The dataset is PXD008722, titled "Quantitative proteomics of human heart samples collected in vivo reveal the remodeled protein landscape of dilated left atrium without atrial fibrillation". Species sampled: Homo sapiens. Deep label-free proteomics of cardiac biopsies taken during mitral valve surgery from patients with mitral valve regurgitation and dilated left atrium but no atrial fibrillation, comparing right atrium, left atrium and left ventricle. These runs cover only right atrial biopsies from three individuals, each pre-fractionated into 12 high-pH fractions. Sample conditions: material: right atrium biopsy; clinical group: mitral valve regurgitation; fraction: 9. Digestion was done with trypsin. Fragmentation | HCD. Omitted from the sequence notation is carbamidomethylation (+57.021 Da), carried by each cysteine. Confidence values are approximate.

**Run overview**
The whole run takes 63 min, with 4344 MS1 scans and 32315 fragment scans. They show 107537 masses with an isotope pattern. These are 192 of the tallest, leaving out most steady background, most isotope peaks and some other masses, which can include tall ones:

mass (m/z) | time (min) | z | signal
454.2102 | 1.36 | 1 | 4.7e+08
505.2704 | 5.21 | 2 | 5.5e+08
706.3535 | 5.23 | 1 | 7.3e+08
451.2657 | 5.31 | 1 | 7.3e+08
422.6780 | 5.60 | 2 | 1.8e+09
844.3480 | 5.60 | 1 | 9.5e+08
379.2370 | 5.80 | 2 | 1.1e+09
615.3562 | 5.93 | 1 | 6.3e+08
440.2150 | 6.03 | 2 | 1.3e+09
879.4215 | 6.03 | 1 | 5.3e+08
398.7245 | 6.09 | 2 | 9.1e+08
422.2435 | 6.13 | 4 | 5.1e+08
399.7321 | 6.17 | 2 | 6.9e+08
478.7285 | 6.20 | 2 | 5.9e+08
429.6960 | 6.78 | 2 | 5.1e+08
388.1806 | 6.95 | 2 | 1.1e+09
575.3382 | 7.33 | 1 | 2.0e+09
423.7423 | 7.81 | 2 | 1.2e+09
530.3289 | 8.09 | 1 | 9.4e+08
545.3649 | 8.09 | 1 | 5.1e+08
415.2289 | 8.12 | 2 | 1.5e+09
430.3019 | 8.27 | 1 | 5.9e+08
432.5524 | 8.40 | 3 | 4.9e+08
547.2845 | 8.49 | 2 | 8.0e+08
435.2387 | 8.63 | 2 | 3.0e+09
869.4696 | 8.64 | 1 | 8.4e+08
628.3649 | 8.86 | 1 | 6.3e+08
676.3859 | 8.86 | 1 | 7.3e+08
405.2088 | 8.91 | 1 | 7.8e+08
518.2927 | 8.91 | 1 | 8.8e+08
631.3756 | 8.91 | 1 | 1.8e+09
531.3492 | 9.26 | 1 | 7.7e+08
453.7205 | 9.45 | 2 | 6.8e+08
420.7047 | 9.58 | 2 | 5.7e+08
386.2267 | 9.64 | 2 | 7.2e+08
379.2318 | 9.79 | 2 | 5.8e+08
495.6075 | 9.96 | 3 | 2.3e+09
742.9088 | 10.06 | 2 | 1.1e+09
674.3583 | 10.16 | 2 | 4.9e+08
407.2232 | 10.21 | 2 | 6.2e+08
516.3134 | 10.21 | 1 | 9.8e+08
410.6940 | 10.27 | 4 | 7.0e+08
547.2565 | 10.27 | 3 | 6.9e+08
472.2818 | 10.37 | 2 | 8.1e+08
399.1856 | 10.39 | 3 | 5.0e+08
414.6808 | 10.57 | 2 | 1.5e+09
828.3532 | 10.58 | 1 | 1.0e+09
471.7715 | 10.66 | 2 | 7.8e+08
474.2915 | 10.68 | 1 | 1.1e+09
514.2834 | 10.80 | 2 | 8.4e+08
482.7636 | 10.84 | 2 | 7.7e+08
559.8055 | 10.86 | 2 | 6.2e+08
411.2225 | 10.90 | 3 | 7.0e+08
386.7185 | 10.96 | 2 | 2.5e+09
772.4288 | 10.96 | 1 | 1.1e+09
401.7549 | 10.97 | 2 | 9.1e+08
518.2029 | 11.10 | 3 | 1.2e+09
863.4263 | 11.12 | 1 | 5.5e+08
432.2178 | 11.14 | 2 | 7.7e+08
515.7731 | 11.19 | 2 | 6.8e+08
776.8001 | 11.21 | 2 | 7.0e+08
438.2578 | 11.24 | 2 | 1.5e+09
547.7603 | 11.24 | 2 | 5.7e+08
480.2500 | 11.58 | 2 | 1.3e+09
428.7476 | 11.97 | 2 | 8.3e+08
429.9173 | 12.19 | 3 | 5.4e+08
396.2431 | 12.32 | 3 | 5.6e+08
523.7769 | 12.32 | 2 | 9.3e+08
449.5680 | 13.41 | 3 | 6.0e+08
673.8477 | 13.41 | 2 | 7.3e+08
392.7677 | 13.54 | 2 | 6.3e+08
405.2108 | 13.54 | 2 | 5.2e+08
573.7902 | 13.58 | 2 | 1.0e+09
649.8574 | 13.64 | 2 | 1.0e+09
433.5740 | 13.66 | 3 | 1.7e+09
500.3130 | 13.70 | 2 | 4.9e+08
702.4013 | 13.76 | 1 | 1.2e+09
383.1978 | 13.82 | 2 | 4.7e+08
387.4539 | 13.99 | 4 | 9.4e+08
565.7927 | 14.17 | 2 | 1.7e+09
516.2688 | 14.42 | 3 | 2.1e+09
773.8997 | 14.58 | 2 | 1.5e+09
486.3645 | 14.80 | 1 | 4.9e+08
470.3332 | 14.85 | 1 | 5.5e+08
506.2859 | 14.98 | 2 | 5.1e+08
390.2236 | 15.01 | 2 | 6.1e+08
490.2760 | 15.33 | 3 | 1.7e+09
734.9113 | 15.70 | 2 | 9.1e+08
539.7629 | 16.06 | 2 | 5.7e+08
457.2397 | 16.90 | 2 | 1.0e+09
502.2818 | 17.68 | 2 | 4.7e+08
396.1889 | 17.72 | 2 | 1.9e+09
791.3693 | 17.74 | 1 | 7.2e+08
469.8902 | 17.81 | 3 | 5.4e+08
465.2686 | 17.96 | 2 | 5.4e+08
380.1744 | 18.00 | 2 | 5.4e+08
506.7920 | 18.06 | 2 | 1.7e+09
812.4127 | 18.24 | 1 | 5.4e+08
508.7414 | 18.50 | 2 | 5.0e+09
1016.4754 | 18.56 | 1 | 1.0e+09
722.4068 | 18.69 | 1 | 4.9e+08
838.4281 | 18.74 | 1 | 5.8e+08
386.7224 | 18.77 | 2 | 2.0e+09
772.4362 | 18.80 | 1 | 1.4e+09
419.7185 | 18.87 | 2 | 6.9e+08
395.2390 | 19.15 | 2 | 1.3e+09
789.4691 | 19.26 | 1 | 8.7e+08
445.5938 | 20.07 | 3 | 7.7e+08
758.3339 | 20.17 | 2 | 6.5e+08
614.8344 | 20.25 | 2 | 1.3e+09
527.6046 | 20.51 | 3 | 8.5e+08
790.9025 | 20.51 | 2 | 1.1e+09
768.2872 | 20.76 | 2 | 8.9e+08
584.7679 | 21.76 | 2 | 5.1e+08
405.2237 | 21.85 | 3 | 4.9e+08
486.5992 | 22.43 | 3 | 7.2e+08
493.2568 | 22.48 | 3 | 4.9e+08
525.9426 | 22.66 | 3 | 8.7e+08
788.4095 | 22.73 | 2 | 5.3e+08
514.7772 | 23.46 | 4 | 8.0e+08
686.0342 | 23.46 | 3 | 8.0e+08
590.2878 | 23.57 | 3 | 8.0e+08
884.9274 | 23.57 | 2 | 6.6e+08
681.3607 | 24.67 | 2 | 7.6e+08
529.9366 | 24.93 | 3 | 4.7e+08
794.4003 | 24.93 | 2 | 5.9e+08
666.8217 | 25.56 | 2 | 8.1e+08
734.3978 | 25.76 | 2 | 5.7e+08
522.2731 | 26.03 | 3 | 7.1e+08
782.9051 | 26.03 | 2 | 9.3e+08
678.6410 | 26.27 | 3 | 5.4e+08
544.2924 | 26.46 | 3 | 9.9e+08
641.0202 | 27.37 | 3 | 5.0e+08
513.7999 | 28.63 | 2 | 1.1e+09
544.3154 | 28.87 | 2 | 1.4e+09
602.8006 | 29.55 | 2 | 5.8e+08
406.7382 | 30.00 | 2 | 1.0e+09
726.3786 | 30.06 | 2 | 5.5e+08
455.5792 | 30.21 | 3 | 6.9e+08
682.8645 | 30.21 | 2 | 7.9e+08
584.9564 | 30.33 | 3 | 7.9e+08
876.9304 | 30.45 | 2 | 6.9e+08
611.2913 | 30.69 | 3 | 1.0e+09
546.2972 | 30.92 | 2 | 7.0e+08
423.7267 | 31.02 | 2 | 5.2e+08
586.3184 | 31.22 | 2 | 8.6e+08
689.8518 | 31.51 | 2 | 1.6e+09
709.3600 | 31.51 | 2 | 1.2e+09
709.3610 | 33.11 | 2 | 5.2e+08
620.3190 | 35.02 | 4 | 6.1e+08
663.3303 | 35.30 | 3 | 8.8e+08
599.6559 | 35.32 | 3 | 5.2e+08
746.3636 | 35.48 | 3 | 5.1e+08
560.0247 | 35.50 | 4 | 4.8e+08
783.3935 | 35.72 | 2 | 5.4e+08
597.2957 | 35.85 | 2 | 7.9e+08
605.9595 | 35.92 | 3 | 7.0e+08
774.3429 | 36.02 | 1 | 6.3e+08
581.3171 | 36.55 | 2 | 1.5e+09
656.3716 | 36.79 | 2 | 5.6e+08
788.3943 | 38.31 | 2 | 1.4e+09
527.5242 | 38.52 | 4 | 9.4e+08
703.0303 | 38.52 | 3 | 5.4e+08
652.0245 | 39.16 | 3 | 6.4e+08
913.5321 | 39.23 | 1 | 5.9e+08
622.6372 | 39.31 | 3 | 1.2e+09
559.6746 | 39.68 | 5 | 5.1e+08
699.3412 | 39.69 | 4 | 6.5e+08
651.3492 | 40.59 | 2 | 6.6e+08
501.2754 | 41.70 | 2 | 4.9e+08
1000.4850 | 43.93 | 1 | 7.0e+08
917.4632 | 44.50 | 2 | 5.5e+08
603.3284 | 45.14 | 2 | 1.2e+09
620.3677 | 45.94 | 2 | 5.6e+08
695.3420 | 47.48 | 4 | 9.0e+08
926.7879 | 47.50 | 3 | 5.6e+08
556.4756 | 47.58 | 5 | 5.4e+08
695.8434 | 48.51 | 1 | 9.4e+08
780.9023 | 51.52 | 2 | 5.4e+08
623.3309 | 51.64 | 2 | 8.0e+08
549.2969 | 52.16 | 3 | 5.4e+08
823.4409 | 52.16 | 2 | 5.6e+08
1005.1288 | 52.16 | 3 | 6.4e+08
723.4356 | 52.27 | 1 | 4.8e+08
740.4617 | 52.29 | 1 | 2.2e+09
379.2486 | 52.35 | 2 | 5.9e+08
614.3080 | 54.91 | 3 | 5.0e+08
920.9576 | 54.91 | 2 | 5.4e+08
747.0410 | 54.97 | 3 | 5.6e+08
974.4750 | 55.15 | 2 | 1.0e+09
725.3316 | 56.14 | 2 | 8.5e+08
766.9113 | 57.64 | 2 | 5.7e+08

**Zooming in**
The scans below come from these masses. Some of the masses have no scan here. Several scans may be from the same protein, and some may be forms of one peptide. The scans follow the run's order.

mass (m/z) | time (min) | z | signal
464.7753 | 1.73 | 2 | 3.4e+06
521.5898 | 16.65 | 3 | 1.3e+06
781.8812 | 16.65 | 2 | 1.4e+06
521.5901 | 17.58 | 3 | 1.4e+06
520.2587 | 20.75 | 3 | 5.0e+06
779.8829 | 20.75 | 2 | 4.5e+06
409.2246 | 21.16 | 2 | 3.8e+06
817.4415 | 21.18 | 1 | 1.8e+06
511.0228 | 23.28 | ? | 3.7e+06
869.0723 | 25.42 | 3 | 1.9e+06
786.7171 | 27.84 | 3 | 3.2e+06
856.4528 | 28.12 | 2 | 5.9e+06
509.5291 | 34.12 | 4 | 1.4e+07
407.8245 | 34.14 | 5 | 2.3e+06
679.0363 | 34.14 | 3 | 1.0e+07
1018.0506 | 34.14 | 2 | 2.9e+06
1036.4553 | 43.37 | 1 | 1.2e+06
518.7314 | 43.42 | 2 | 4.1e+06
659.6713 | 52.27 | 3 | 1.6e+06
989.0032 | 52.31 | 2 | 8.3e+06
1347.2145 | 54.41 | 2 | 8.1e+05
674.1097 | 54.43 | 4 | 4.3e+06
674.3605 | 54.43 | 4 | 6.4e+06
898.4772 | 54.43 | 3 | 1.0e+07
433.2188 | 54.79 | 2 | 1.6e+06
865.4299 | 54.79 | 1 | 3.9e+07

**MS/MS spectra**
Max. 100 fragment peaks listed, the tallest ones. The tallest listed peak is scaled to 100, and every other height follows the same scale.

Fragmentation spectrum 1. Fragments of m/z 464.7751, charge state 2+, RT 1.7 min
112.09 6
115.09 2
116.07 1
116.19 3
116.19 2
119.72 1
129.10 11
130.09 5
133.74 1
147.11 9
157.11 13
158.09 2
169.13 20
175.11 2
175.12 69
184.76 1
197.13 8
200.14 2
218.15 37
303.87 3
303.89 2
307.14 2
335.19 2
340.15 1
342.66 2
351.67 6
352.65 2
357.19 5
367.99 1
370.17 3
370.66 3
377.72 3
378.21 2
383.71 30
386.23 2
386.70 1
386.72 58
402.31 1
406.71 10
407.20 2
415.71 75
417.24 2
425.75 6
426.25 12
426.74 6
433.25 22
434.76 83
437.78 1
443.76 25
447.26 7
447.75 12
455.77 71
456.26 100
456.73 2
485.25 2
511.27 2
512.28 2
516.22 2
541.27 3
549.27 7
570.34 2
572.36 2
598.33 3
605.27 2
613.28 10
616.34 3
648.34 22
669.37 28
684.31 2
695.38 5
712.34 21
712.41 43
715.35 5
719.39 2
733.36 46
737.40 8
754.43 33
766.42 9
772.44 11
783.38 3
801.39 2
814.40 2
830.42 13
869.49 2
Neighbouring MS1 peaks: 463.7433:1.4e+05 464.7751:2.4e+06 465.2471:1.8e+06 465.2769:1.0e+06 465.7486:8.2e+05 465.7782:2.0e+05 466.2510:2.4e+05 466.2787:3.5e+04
Candidate sequences: {"RAEQLRR": "favoured"}
Source protein: Protein phosphatase 1 regulatory subunit 12B (PPP1R12B, O60237) (or a close relative), if the peptide is right
Peak identities: 112.09 [imm R-NH3] | 157.11 [y1-H2O] | 158.09 [y1-NH3] | 175.12 [y1] | 357.19 [b3] | 377.72 [b6^2] | 378.21 [y6-NH3^2] | 386.72 [y6^2] | 455.77 [p-H2O^2] | 456.26 [p-NH3^2] | 485.25 [b4] | 570.34 [a5] | 572.36 [y4] | 598.33 [b5] | 737.40 [b6-NH3] | 754.43 [b6] | 772.44 [y6]

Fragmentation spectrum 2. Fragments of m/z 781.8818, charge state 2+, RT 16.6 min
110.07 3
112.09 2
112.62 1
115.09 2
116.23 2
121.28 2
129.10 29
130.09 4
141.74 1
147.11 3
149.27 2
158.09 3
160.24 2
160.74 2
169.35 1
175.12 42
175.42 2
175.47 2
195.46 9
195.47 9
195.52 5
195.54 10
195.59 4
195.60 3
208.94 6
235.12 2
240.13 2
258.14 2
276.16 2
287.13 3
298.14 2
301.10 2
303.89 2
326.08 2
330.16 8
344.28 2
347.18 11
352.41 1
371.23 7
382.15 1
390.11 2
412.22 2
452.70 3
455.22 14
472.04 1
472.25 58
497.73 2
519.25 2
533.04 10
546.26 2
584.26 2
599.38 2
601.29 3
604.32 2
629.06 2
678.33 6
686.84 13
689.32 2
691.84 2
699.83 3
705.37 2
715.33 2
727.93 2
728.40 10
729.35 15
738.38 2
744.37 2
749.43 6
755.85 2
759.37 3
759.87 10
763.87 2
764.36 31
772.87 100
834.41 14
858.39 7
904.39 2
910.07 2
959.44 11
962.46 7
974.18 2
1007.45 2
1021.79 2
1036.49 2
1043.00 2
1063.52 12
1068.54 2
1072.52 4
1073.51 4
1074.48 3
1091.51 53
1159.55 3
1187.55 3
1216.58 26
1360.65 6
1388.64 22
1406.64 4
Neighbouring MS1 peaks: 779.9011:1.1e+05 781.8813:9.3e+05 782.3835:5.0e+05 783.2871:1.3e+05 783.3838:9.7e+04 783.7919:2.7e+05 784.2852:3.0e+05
Candidate sequences: {"W(+3.99)RGSLTEQEPAER": "probable"}
Source protein: Protein phosphatase 1 regulatory subunit 12B (PPP1R12B, O60237)
Peak identities: 112.09 [imm R-NH3] | 158.09 [y1-NH3] | 175.12 [y1] | 240.13 [internal-GSL-H2O] | 258.14 [internal-GSL] | 287.13 [y2-NH3] | 298.14 [internal-EPA] | 330.16 [b2-NH3] | 347.18 [b2] | 455.22 [y4-NH3] | 472.25 [y4] | 546.26 [b9^2] | 584.26 [y5-NH3] | 601.29 [y5] | 604.32 [b5] | 678.33 [y12-NH3^2] | 686.84 [y12^2] | 705.37 [b6] | 729.35 [y6] | 772.87 [p-H2O^2] | 834.41 [b7] | 858.39 [y7] | 959.44 [y8] | 962.46 [b8] | 1063.52 [a9] | 1072.52 [y9] | 1073.51 [b9-H2O] | 1074.48 [b9-NH3] | 1091.51 [b9] | 1159.55 [y10] | 1216.58 [y11] | 1360.65 [a12] | 1388.64 [b12]

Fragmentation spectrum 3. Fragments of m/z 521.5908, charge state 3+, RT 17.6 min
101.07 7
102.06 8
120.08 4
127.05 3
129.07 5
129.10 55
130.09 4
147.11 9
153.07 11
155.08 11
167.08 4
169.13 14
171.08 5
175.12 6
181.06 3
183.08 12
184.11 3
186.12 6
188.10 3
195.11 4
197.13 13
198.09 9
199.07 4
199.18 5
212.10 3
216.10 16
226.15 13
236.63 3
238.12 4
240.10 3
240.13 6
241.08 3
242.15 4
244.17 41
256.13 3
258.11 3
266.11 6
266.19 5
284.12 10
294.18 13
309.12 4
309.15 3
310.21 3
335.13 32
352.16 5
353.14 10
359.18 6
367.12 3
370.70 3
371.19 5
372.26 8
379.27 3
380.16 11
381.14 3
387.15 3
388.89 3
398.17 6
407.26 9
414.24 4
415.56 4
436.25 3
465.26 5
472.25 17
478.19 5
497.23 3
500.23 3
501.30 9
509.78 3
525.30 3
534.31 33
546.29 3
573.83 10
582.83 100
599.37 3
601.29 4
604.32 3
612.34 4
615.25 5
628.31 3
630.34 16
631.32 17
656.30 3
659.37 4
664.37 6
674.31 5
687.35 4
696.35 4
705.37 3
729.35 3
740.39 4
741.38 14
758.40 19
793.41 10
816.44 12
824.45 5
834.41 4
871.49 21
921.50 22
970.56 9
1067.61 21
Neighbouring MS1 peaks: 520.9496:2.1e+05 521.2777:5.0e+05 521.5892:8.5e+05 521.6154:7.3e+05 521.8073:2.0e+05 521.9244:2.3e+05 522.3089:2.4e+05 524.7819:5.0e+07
Candidate sequences: {"W(+3.99)RGSLTEQEPAER": "outside chance"}
Source protein: Protein phosphatase 1 regulatory subunit 12B (PPP1R12B, O60237), if the peptide is right
Peak identities: 101.07 [imm Q] | 102.06 [imm E] | 175.12 [y1] | 188.10 [y3^2] | 236.63 [y4^2] | 472.25 [y4] | 601.29 [y5] | 604.32 [b5] | 705.37 [b6] | 729.35 [y6] | 834.41 [b7]

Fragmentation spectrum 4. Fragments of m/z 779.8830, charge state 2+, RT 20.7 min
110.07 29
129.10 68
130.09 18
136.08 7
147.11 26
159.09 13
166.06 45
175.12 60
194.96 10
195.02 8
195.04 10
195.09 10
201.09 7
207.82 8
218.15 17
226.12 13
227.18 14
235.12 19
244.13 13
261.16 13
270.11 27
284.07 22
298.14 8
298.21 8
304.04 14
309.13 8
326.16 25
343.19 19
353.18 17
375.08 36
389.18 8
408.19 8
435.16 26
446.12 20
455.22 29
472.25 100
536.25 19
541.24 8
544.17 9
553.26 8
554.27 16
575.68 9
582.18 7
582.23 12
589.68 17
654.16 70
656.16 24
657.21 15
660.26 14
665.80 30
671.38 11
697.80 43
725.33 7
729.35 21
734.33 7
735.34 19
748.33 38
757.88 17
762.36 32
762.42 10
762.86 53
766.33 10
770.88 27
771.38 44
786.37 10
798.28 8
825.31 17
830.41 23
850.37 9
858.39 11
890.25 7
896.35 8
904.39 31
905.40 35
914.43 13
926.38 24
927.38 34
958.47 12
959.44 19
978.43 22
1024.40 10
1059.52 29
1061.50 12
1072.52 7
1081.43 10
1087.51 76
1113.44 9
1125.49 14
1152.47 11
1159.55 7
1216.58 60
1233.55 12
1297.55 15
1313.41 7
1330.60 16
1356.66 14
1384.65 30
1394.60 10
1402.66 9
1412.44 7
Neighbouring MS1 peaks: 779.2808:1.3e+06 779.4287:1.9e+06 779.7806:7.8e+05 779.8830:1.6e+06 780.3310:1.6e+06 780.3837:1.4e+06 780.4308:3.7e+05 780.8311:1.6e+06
Relative to scan 2, the neutral mass is about 4.00 Da lighter. The peaks in common include that scan's y1, y4, y6, y7, y8, y9, y10 and y11. Shifted by that mass: that scan's b2 to 343.19, b7 to 830.41, b8 to 958.47, b9 to 1087.51, b12 to 1384.65.
Candidate sequences: {"WRGSLTEQEPAER": "secure"}
Source protein: Protein phosphatase 1 regulatory subunit 12B (PPP1R12B, O60237)
Peak identities: 159.09 [imm W] | 175.12 [y1] | 298.14 [internal-EPA] | 326.16 [b2-NH3] | 343.19 [b2] | 455.22 [y4-NH3] | 472.25 [y4] | 729.35 [y6] | 770.88 [p-H2O^2] | 771.38 [p-H2O^2+i] | 830.41 [b7] | 858.39 [y7] | 958.47 [b8] | 959.44 [y8] | 1059.52 [a9] | 1072.52 [y9] | 1087.51 [b9] | 1159.55 [y10] | 1216.58 [y11] | 1384.65 [b12]

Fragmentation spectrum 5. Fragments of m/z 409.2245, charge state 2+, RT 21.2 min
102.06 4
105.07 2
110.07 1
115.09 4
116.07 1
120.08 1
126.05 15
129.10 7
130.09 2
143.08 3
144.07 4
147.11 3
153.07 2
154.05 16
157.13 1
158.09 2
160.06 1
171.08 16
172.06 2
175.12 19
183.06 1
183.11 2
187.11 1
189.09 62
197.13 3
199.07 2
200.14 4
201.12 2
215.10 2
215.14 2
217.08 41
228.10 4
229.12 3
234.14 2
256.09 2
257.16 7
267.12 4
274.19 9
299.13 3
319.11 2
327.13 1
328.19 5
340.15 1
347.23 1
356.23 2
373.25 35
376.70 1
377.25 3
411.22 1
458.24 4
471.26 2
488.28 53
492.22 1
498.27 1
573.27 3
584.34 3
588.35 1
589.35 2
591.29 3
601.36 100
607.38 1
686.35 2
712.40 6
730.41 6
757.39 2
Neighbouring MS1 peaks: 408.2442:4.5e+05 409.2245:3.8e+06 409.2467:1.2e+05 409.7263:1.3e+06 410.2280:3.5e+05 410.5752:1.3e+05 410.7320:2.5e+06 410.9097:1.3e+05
Candidate sequences: {"SELDVVR": "secure"}
Source protein: Isoform 5 of TOM1-like protein 2 (TOM1L2, Q6ZVM7-5) (or a close relative)
Peak identities: 102.06 [imm E] | 158.09 [y1-NH3] | 175.12 [y1] | 187.11 [internal-DV-CO] | 189.09 [a2] | 199.07 [b2-H2O] | 201.12 [internal-LD-CO] | 215.10 [internal-DV] | 217.08 [b2] | 229.12 [internal-LD] | 257.16 [y2-NH3] | 274.19 [y2] | 328.19 [internal-LDV] | 356.23 [y3-NH3] | 373.25 [y3] | 471.26 [y4-NH3] | 488.28 [y4] | 584.34 [y5-NH3] | 601.36 [y5] | 712.40 [y6-H2O] | 730.41 [y6]

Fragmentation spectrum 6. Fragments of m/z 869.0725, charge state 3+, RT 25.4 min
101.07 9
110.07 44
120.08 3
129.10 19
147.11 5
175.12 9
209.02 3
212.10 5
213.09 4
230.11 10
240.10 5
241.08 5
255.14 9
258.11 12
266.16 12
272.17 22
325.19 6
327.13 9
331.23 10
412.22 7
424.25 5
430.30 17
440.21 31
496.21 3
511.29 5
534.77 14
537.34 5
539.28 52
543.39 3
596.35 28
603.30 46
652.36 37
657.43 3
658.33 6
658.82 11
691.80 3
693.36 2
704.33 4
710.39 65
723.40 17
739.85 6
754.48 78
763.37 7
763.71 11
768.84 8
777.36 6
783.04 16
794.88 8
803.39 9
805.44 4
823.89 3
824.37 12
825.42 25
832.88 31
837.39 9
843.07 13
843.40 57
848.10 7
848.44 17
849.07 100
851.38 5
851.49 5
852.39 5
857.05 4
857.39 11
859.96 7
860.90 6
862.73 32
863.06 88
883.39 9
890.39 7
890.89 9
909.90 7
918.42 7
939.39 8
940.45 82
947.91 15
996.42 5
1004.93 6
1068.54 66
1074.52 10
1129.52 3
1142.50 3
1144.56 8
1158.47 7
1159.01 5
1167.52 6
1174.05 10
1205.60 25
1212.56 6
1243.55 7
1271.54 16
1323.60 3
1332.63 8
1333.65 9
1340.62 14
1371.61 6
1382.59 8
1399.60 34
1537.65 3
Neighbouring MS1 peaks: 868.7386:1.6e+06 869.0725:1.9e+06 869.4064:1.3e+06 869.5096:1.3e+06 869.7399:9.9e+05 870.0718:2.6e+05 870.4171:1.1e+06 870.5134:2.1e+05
Candidate sequences: no confident match

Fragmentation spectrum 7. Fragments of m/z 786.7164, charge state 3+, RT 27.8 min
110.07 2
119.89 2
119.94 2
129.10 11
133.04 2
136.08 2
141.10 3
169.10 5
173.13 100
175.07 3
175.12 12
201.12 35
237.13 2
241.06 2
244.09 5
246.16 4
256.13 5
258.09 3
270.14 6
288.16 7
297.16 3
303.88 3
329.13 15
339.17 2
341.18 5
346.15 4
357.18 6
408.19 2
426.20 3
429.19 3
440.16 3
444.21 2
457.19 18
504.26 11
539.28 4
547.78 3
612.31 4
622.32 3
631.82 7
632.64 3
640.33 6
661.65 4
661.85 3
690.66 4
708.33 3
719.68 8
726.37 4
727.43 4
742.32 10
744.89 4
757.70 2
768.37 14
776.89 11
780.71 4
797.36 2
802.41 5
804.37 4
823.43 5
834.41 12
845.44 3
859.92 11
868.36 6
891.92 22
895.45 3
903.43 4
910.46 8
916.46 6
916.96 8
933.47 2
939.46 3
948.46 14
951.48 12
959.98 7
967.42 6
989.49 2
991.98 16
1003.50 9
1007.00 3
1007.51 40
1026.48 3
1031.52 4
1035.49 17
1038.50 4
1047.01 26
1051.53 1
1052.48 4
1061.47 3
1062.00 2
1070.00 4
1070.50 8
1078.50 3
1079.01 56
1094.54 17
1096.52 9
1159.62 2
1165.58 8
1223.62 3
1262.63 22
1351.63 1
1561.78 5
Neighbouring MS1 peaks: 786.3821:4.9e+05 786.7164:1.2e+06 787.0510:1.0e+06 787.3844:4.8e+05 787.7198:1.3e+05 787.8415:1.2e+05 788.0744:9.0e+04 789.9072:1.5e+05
Candidate sequences: {"CPAQPDKPTTPASPSTSRPSLY": "secure"}
Source protein: Protein phosphatase 1 regulatory subunit 12B (PPP1R12B, O60237)
Peak identities: 133.04 [a1] | 136.08 [imm Y] | 256.13 [internal-PAS] | 258.09 [b2] | 270.14 [internal-TPA] | 297.16 [internal-PAQ] | 329.13 [b3] | 341.18 [internal-PDK] | 357.18 [internal-TPAS] | 429.19 [a4] | 440.16 [b4-NH3] | 457.19 [b4] | 504.26 [y9^2] | 539.28 [internal-PDKPT] | 547.78 [y10^2] | 631.82 [y12^2] | 640.33 [internal-PDKPTT] | 780.71 [p-H2O^3] | 797.36 [b7] | 823.43 [y7] | 845.44 [y16^2] | 910.46 [y8] | 951.48 [y18^2] | 1007.00 [y19-NH3^2] | 1007.51 [y9] | 1078.50 [b10-H2O] | 1094.54 [y10] | 1165.58 [y11] | 1262.63 [y12] | 1351.63 [b13] | 1561.78 [y15]

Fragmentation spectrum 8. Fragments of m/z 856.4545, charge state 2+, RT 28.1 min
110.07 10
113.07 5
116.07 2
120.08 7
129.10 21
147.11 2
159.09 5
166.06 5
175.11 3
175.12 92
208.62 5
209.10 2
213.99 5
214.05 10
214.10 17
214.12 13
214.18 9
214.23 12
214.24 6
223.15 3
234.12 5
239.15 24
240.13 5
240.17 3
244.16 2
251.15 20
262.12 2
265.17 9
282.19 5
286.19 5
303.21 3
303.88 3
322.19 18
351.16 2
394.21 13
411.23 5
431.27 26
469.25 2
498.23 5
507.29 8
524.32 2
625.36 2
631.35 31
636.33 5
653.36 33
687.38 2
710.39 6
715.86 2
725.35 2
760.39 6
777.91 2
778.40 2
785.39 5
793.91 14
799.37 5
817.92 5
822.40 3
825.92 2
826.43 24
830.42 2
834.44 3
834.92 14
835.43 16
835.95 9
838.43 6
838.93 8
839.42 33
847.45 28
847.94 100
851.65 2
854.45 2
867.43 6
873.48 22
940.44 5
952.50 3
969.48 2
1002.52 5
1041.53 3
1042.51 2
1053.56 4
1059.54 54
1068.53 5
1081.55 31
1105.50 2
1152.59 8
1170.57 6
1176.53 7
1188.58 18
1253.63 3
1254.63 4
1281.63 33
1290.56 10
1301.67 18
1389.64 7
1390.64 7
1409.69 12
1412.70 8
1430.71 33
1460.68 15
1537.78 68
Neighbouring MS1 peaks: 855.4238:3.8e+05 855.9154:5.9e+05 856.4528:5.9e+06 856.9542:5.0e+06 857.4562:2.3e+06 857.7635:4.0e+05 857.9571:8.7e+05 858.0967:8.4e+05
Candidate sequences: unassigned

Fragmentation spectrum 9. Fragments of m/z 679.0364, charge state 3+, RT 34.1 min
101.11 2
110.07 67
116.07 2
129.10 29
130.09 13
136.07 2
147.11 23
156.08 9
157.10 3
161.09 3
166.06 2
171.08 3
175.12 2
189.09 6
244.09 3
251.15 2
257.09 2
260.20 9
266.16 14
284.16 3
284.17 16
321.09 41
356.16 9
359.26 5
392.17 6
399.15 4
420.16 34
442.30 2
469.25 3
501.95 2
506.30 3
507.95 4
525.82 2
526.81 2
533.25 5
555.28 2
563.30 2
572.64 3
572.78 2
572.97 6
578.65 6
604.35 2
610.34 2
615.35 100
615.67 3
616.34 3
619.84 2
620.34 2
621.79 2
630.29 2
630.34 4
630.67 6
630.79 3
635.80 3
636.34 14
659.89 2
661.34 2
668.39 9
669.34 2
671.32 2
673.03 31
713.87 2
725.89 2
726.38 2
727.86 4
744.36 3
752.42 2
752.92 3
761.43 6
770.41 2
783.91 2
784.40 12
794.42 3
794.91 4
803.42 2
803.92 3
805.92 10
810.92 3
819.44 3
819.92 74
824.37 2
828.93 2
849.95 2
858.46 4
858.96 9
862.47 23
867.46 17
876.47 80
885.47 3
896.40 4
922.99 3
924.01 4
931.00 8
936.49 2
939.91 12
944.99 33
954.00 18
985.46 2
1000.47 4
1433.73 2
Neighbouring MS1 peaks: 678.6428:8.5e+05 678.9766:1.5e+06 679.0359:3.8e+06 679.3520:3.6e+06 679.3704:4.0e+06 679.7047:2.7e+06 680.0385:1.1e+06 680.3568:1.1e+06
Candidate sequences: {"STLPDADREREAILAIHK": "secure"}
Source protein: Alpha-actinin-4 (ACTN4, O43707)
Peak identities: 101.11 [imm K] | 110.07 [imm H] | 129.10 [y1-H2O] | 130.09 [y1-NH3] | 147.11 [y1] | 161.09 [a2] | 171.08 [b2-H2O] | 189.09 [b2] | 251.15 [internal-IH] | 266.16 [y2-H2O] | 284.16 [b3-H2O] | 284.17 [y2] | 399.15 [internal-PDAD] | 525.82 [y9^2] | 578.65 [y15^3] | 616.34 [y16^3] | 635.80 [b11^2] | 659.89 [y11-NH3^2] | 668.39 [y11^2] | 671.32 [b12^2] | 673.03 [p-H2O^3] | 727.86 [b13^2] | 752.42 [y13-H2O^2] | 752.92 [y13-NH3^2] | 761.43 [y13^2] | 784.40 [b14^2] | 810.92 [b15-H2O^2] | 819.92 [b15^2] | 858.46 [y15-H2O^2] | 858.96 [y15-NH3^2] | 867.46 [y15^2] | 876.47 [b16^2] | 924.01 [y16^2] | 936.49 [b17-NH3^2] | 944.99 [b17^2] | 985.46 [b9]

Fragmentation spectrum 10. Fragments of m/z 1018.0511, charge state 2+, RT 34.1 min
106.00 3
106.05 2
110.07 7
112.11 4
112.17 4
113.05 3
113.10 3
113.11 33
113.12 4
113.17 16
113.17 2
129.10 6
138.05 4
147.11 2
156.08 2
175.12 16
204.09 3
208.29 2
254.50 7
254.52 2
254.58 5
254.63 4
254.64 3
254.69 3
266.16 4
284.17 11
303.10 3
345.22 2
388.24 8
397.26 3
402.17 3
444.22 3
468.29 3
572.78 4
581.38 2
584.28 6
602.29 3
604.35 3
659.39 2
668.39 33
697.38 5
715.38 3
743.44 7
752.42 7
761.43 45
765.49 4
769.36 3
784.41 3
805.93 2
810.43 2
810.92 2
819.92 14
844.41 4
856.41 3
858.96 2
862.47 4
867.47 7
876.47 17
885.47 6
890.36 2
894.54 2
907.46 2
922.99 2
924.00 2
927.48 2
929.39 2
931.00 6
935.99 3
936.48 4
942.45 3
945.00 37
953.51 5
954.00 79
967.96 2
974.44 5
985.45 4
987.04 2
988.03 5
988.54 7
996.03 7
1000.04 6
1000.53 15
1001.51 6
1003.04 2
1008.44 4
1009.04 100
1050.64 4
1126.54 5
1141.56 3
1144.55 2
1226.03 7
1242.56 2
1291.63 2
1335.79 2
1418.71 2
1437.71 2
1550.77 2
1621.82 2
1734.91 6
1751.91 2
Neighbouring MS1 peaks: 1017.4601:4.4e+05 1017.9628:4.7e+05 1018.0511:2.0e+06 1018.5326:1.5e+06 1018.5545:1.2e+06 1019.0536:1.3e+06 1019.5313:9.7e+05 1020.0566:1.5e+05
The same neutral mass as scan 9, in a different charge state and at about the same time. Shared peaks include that scan's b16^2, b17^2, y1, y2, y11^2, y13^2, y15^2 and y16^2.
Candidate sequences: {"STLPDADREREAILAIHK": "secure"}
Source protein: Alpha-actinin-4 (ACTN4, O43707)
Peak identities: 110.07 [imm H] | 129.10 [y1-H2O] | 147.11 [y1] | 266.16 [y2-H2O] | 284.17 [y2] | 397.26 [y3] | 468.29 [y4] | 581.38 [y5] | 659.39 [y11-H2O^2] | 668.39 [y11^2] | 752.42 [y13-H2O^2] | 761.43 [y13^2] | 765.49 [y7] | 784.41 [b14^2] | 810.43 [y14-NH3^2] | 810.92 [b15-H2O^2] | 819.92 [b15^2] | 856.41 [b8] | 867.47 [y15^2] | 876.47 [b16^2] | 894.54 [y8] | 924.00 [y16^2] | 935.99 [b17-H2O^2] | 936.48 [b17-NH3^2] | 945.00 [b17^2] | 985.45 [b9] | 1009.04 [p-H2O^2] | 1050.64 [y9] | 1141.56 [b10] | 1335.79 [y11] | 1550.77 [b14-NH3] | 1621.82 [b15-NH3] | 1734.91 [b16-NH3]

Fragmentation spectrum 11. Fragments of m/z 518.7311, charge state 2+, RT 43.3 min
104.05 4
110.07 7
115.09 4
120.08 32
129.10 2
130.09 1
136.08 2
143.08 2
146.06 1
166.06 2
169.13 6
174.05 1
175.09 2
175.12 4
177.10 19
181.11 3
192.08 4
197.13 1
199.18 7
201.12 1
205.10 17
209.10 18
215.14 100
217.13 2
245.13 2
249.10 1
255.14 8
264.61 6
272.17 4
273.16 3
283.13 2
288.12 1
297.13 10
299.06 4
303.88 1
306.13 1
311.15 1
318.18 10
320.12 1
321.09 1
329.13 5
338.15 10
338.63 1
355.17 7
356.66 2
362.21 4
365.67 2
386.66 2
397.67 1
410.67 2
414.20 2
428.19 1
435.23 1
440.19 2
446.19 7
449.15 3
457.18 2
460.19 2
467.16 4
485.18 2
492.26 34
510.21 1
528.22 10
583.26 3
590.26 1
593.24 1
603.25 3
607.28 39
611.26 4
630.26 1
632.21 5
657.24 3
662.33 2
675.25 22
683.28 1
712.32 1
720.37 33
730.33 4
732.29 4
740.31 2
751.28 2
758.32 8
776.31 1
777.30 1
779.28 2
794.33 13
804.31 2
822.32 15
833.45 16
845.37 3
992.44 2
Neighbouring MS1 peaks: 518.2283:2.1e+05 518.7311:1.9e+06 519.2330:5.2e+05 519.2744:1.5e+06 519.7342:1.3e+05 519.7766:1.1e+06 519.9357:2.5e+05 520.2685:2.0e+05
Candidate sequences: {"AHEW(+3.99)M(+15.99)FPV": "probable"}
Source protein: Branched-chain-amino-acid aminotransferase, mitochondrial (BCAT2, O15382)
Peak identities: 104.05 [imm M] | 110.07 [imm H] | 120.08 [imm F] | 181.11 [a2] | 197.13 [y2-H2O] | 209.10 [b2] | 215.14 [y2] | 217.13 [internal-FP-CO] | 245.13 [internal-FP] | 264.61 [b4^2] | 320.12 [internal-EW(+3.99)] | 329.13 [b5-H2O^2] | 338.15 [b3] | 362.21 [y3] | 449.15 [internal-EW(+3.99)M(+15.99)-H2O] | 457.18 [internal-HEW(+3.99)] | 460.19 [b7^2] | 467.16 [internal-EW(+3.99)M(+15.99)] | 528.22 [b4] | 611.26 [b5-CH4SO] | 657.24 [b5-H2O] | 675.25 [b5] | 758.32 [b6-CH4SO] | 794.33 [a6] | 804.31 [b6-H2O] | 822.32 [b6]

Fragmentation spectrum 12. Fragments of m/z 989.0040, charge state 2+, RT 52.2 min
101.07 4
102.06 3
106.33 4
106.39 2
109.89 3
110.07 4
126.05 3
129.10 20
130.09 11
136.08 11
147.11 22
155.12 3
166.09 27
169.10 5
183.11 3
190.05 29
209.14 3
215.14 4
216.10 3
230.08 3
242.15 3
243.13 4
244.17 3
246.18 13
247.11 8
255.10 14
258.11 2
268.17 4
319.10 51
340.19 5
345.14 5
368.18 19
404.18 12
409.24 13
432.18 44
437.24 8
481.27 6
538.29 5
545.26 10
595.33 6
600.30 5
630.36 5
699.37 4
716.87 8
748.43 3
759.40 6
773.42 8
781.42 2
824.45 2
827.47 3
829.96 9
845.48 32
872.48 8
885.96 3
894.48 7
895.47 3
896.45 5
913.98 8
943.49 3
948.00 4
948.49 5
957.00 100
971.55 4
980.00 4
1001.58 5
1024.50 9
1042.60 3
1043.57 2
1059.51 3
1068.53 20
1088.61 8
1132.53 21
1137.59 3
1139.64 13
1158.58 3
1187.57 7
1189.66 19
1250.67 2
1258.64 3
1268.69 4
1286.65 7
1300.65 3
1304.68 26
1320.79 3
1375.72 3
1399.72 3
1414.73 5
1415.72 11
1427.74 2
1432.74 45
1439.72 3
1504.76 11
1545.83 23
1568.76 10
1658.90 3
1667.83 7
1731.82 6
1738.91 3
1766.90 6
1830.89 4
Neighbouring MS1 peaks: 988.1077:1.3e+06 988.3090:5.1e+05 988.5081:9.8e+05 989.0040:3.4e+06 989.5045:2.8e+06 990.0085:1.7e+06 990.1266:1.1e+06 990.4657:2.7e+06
Candidate sequences: {"(+42.01)-M(+15.99)ELIQDTSRPPLEYVK": "secure"}
Source protein: Sulfotransferase 1A1 (SULT1A1, P50225) (or a close relative)
Peak identities: 101.07 [imm Q] | 102.06 [imm E] | 129.10 [y1-H2O] | 130.09 [y1-NH3] | 136.08 [imm Y] | 147.11 [y1] | 190.05 [b1] | 215.14 [internal-EL-CO] | 242.15 [internal-IQ] | 243.13 [internal-EL] | 246.18 [y2] | 255.10 [b2-CH4SO] | 319.10 [b2] | 340.19 [internal-PLE] | 345.14 [internal-QDT] | 368.18 [b3-CH4SO] | 404.18 [a3] | 409.24 [y3] | 432.18 [b3] | 437.24 [internal-PPLE] | 481.27 [b4-CH4SO] | 538.29 [y4] | 545.26 [b4] | 595.33 [y10^2] | 600.30 [internal-PPLEY] | 699.37 [internal-PPLEYV] | 716.87 [y12^2] | 748.43 [y6] | 773.42 [y13^2] | 827.47 [y7-H2O] | 829.96 [y14^2] | 845.48 [y7] | 885.96 [y15-NH3^2] | 894.48 [y15^2] | 957.00 [p-CH4SO^2] | 980.00 [p-H2O^2] | 1001.58 [y8] | 1068.53 [b9-CH4SO] | 1088.61 [y9] | 1132.53 [b9] | 1189.66 [y10] | 1304.68 [y11] | 1375.72 [b12-CH4SO] | 1414.73 [y12-H2O] | 1415.72 [y12-NH3] | 1432.74 [y12] | 1439.72 [b12] | 1504.76 [b13-CH4SO] | 1545.83 [y13] | 1568.76 [b13] | 1658.90 [y14] | 1667.83 [b14-CH4SO] | 1731.82 [b14] | 1766.90 [b15-CH4SO] | 1830.89 [b15]

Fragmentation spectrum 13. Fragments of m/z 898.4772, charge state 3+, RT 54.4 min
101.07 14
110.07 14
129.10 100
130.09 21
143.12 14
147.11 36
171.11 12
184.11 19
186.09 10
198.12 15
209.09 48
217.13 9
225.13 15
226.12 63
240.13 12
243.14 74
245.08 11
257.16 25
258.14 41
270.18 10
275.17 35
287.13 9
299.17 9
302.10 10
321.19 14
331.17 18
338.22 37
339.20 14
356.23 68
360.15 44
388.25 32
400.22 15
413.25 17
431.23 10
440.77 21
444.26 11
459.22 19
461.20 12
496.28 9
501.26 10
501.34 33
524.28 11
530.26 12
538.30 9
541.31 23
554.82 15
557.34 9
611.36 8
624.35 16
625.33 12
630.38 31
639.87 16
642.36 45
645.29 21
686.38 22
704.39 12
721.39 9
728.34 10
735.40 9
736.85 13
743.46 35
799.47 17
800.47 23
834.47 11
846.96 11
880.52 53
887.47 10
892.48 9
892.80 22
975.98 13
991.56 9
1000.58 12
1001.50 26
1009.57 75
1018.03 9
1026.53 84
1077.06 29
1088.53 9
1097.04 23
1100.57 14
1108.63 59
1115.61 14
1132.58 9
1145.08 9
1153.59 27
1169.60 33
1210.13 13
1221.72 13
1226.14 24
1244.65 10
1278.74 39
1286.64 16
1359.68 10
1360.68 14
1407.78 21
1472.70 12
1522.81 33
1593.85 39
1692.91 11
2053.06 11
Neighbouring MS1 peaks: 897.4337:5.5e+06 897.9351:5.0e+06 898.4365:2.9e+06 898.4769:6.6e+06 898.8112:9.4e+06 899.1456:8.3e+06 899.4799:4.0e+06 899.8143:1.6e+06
Candidate sequences: {"NKLGQTPFDVADEGLVEHLELLQK": "secure"}
Source protein: Protein phosphatase 1 regulatory subunit 12B (PPP1R12B, O60237)
Peak identities: 101.07 [imm Q] | 110.07 [imm H] | 129.10 [y1-H2O] | 130.09 [y1-NH3] | 143.12 [internal-LG-CO] | 147.11 [y1] | 171.11 [internal-LG] | 186.09 [internal-GQ] | 198.12 [b4-H2O^2] | 225.13 [b2-H2O] | 226.12 [b2-NH3] | 243.14 [b2] | 245.08 [internal-DE] | 257.16 [y2-H2O] | 258.14 [y2-NH3] | 270.18 [internal-GLV] | 275.17 [y2] | 287.13 [internal-GQT] | 299.17 [internal-LGQ] | 302.10 [internal-DEG] | 338.22 [b3-H2O] | 339.20 [b3-NH3] | 356.23 [b3] | 360.15 [internal-PFD] | 388.25 [y3] | 400.22 [internal-LGQT] | 413.25 [b4] | 440.77 [y7^2] | 459.22 [internal-PFDV] | 461.20 [internal-TPFD] | 496.28 [y8-H2O^2] | 501.26 [b9^2] | 501.34 [y4] | 524.28 [b5-NH3] | 530.26 [internal-PFDVA] | 541.31 [b5] | 554.82 [y9^2] | 611.36 [y10^2] | 624.35 [b6-H2O] | 625.33 [b6-NH3] | 630.38 [y5] | 639.87 [y11^2] | 642.36 [b6] | 645.29 [internal-PFDVAD] | 704.39 [y12^2] | 728.34 [b14-NH3^2] | 736.85 [b14^2] | 743.46 [y6] | 846.96 [y15^2] | 880.52 [y7] | 892.48 [p-H2O^3] | 892.80 [p-NH3^3] | 975.98 [b18^2] | 991.56 [y8-H2O] | 1001.50 [b9] | 1009.57 [y8] | 1018.03 [y18-NH3^2] | 1026.53 [y18^2] | 1077.06 [y19^2] | 1088.53 [b20-NH3^2] | 1097.04 [b20^2] | 1100.57 [b10] | 1108.63 [y9] | 1132.58 [y20-NH3^2] | 1145.08 [b21-NH3^2] | 1153.59 [b21^2] | 1169.60 [y21^2] | 1210.13 [b22^2] | 1221.72 [y10] | 1226.14 [y22^2] | 1278.74 [y11] | 1286.64 [b12] | 1407.78 [y12] | 1472.70 [b14] | 1522.81 [y13] | 1593.85 [y14] | 1692.91 [y15]

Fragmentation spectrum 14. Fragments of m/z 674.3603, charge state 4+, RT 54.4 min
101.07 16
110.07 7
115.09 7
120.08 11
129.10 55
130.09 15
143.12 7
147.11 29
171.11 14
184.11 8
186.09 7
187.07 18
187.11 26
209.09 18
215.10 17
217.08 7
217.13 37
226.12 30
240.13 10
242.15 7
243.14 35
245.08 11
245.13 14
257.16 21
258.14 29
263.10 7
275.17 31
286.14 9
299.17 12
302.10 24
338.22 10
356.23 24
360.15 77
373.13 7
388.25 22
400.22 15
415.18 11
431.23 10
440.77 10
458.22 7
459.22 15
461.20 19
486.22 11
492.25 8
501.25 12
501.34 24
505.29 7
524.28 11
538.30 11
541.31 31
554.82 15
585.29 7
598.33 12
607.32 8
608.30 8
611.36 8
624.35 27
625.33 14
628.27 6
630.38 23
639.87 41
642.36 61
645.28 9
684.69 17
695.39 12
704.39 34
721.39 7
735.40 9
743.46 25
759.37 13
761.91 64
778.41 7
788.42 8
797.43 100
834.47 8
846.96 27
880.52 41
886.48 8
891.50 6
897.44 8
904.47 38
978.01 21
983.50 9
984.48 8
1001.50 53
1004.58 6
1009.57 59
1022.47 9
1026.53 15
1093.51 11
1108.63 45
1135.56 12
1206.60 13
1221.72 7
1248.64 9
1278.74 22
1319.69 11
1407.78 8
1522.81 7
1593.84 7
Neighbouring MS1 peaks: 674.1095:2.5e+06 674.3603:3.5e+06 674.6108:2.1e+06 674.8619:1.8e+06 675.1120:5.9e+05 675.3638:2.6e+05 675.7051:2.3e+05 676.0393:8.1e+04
Candidate sequences: {"NKLGQTPFDVADEGLVEHLELLQK via the M+1 peak": "secure"}
Source protein: Protein phosphatase 1 regulatory subunit 12B (PPP1R12B, O60237)
Peak identities: 101.07 [imm Q] | 110.07 [imm H] | 120.08 [imm F] | 129.10 [y1-H2O] | 130.09 [y1-NH3] | 143.12 [internal-LG-CO] | 147.11 [y1] | 171.11 [internal-LG] | 186.09 [internal-GQ] | 187.07 [internal-AD] | 187.11 [internal-DV-CO] | 215.10 [internal-DV] | 217.08 [internal-DE-CO] | 217.13 [internal-PF-CO] | 226.12 [b2-NH3] | 242.15 [internal-LQ] | 243.14 [b2] | 245.08 [internal-DE] | 245.13 [internal-PF] | 257.16 [y2-H2O] | 258.14 [y2-NH3] | 263.10 [internal-FD] | 275.17 [y2] | 286.14 [internal-DVA] | 299.17 [internal-LGQ] | 302.10 [internal-DEG] | 338.22 [b3-H2O] | 356.23 [b3] | 360.15 [internal-PFD] | 373.13 [internal-ADEG] | 388.25 [y3] | 400.22 [internal-LGQT] | 415.18 [internal-VADE] | 440.77 [y7^2] | 459.22 [internal-PFDV] | 461.20 [internal-TPFD] | 492.25 [b9-H2O^2] | 501.25 [b9^2] | 501.34 [y4] | 505.29 [y8^2] | 524.28 [b5-NH3] | 541.31 [b5] | 554.82 [y9^2] | 611.36 [y10^2] | 624.35 [b6-H2O] | 625.33 [b6-NH3] | 630.38 [y5] | 639.87 [y11^2] | 642.36 [b6] | 645.28 [internal-PFDVAD] | 684.69 [y18^3] | 695.39 [y12-H2O^2] | 704.39 [y12^2] | 743.46 [y6] | 761.91 [y13^2] | 788.42 [y14-H2O^2] | 797.43 [y14^2] | 846.96 [y15^2] | 880.52 [y7] | 886.48 [b8] | 904.47 [y16^2] | 978.01 [y17^2] | 983.50 [b9-H2O] | 984.48 [b9-NH3] | 1001.50 [b9] | 1009.57 [y8] | 1026.53 [y18^2] | 1108.63 [y9] | 1221.72 [y10] | 1278.74 [y11] | 1407.78 [y12] | 1522.81 [y13] | 1593.84 [y14]

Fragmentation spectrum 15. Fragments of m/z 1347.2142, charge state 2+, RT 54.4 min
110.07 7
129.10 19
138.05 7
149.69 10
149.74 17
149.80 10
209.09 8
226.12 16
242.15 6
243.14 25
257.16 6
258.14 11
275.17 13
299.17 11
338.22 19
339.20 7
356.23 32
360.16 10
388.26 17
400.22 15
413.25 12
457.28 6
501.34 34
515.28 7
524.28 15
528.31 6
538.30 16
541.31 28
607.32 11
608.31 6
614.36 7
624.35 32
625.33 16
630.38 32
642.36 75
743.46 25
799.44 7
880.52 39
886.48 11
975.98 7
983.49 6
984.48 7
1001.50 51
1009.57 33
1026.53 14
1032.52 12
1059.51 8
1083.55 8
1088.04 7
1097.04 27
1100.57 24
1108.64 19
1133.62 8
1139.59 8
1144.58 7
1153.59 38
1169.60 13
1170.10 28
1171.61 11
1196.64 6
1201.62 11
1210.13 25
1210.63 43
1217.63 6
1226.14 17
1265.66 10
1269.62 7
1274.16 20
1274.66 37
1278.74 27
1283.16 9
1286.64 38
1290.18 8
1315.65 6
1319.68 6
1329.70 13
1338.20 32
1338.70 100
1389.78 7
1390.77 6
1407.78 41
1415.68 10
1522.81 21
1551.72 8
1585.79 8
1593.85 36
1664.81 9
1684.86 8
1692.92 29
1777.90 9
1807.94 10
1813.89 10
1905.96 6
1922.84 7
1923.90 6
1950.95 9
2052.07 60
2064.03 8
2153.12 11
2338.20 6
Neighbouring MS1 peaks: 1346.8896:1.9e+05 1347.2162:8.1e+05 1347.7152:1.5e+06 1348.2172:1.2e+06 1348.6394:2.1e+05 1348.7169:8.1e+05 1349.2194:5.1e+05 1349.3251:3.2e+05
The same neutral mass as scan 13, in a different charge state and at about the same time. The peaks in common include that scan's y11, y12, y13, y14, y15, y18^2, y21^2 and y22^2.
Candidate sequences: {"NKLGQTPFDVADEGLVEHLELLQK": "secure"}
Source protein: Protein phosphatase 1 regulatory subunit 12B (PPP1R12B, O60237)
Peak identities: 110.07 [imm H] | 129.10 [y1-H2O] | 226.12 [b2-NH3] | 242.15 [internal-LQ] | 243.14 [b2] | 257.16 [y2-H2O] | 258.14 [y2-NH3] | 275.17 [y2] | 299.17 [internal-LGQ] | 338.22 [b3-H2O] | 339.20 [b3-NH3] | 356.23 [b3] | 360.16 [internal-PFD] | 388.26 [y3] | 400.22 [internal-LGQT] | 413.25 [b4] | 501.34 [y4] | 524.28 [b5-NH3] | 541.31 [b5] | 614.36 [a6] | 624.35 [b6-H2O] | 625.33 [b6-NH3] | 630.38 [y5] | 642.36 [b6] | 743.46 [y6] | 880.52 [y7] | 886.48 [b8] | 975.98 [b18^2] | 983.49 [b9-H2O] | 984.48 [b9-NH3] | 1001.50 [b9] | 1009.57 [y8] | 1026.53 [y18^2] | 1032.52 [b19^2] | 1083.55 [b10-NH3] | 1088.04 [b20-H2O^2] | 1097.04 [b20^2] | 1100.57 [b10] | 1108.64 [y9] | 1144.58 [b21-H2O^2] | 1153.59 [b21^2] | 1169.60 [y21^2] | 1170.10 [y21^2+i] | 1171.61 [b11] | 1201.62 [b22-NH3^2] | 1210.13 [b22^2] | 1210.63 [b22^2+i] | 1217.63 [y22-NH3^2] | 1226.14 [y22^2] | 1269.62 [b12-NH3] | 1274.16 [b23^2] | 1274.66 [b23^2+i] | 1278.74 [y11] | 1286.64 [b12] | 1290.18 [y23^2] | 1338.20 [p-H2O^2] | 1338.70 [p-NH3^2] | 1390.77 [y12-NH3] | 1407.78 [y12] | 1415.68 [b13] | 1522.81 [y13] | 1585.79 [b15] | 1593.85 [y14] | 1684.86 [b16] | 1692.92 [y15] | 1807.94 [y16] | 1813.89 [b17] | 1950.95 [b18] | 2052.07 [y18] | 2064.03 [b19] | 2153.12 [y19] | 2338.20 [y21]

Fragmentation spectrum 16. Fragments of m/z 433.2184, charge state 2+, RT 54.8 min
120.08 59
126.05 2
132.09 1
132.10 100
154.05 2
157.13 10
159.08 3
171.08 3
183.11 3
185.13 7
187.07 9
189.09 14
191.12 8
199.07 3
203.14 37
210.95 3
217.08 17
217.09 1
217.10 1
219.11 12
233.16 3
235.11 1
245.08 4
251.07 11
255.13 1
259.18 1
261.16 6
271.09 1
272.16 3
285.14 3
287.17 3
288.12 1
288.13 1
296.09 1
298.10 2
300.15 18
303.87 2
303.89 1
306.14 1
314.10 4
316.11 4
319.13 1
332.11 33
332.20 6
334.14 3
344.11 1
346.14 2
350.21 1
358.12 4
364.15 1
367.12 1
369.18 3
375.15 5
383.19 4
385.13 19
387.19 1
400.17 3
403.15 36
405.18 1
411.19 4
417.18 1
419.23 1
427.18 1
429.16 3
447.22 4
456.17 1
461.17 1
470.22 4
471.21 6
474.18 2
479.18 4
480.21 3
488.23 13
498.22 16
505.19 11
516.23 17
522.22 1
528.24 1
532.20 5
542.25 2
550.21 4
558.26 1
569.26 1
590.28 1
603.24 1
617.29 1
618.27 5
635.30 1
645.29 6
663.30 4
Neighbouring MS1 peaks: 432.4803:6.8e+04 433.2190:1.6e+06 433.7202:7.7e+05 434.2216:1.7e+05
Candidate sequences: {"SEDALFAL": "secure"}
Source protein: Isoform 5 of TOM1-like protein 2 (TOM1L2, Q6ZVM7-5) (or a close relative)
Peak identities: 120.08 [imm F] | 132.10 [y1] | 159.08 [internal-DA-CO] | 185.13 [y2-H2O] | 187.07 [internal-DA] | 189.09 [a2] | 191.12 [internal-FA-CO] | 199.07 [b2-H2O] | 203.14 [y2] | 217.08 [b2] | 219.11 [internal-FA] | 233.16 [internal-LF-CO] | 245.08 [internal-ED] | 261.16 [internal-LF] | 298.10 [internal-EDA-H2O] | 300.15 [internal-DAL] | 314.10 [b3-H2O] | 316.11 [internal-EDA] | 332.11 [b3] | 332.20 [y3-H2O] | 350.21 [y3] | 375.15 [a4] | 385.13 [b4-H2O] | 403.15 [b4] | 447.22 [internal-DALF] | 488.23 [a5] | 498.22 [b5-H2O] | 516.23 [b5] | 635.30 [a6] | 645.29 [b6-H2O] | 663.30 [b6]

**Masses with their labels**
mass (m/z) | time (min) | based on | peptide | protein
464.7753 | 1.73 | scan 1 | RAEQLRR (uncertain) | PPP1R12B (or a close relative), if the peptide is right
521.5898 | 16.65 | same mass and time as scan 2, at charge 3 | W(+3.99)RGSLTEQEPAER | PPP1R12B
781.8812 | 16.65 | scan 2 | W(+3.99)RGSLTEQEPAER | PPP1R12B
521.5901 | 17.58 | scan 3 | W(+3.99)RGSLTEQEPAER (only a guess) | PPP1R12B, if the peptide is right
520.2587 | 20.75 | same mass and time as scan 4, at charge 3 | WRGSLTEQEPAER | PPP1R12B
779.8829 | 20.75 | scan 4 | WRGSLTEQEPAER | PPP1R12B
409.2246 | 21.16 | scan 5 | SELDVVR | TOM1L2 (or a close relative)
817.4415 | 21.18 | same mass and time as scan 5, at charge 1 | SELDVVR | TOM1L2 (or a close relative)
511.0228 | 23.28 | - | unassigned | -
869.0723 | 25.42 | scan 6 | unassigned | -
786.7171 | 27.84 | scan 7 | CPAQPDKPTTPASPSTSRPSLY | PPP1R12B
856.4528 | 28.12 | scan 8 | unassigned | -
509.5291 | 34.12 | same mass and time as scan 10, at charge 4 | STLPDADREREAILAIHK | ACTN4
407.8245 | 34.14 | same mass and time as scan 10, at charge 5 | STLPDADREREAILAIHK | ACTN4
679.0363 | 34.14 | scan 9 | STLPDADREREAILAIHK | ACTN4
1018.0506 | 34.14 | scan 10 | STLPDADREREAILAIHK | ACTN4
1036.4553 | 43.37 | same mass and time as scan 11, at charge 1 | AHEW(+3.99)M(+15.99)FPV | BCAT2
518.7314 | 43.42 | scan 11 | AHEW(+3.99)M(+15.99)FPV | BCAT2
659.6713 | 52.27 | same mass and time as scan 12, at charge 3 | (+42.01)-M(+15.99)ELIQDTSRPPLEYVK | SULT1A1 (or a close relative)
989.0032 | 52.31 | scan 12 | (+42.01)-M(+15.99)ELIQDTSRPPLEYVK | SULT1A1 (or a close relative)
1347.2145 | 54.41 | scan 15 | NKLGQTPFDVADEGLVEHLELLQK | PPP1R12B
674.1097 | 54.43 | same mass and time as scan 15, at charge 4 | NKLGQTPFDVADEGLVEHLELLQK | PPP1R12B
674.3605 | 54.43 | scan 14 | NKLGQTPFDVADEGLVEHLELLQK via the M+1 peak | PPP1R12B
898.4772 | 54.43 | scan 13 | NKLGQTPFDVADEGLVEHLELLQK | PPP1R12B
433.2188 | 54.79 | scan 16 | SEDALFAL | TOM1L2 (or a close relative)
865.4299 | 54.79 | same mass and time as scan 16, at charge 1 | SEDALFAL | TOM1L2 (or a close relative)

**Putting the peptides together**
- Scans 2, 4, 7, 13, 14 and 15: 3 peptides of Protein phosphatase 1 regulatory subunit 12B (PPP1R12B, O60237). These scans cover residues 26-38, 280-303 and 723-744 of its 982 residues. Scans 1 and 3 may belong here too.
- Scans 5 and 16: 2 peptides of Isoform 5 of TOM1-like protein 2 (TOM1L2, Q6ZVM7-5). These scans cover residues 173-179 and 476-483 of its 483 residues. Each could also come from a close relative.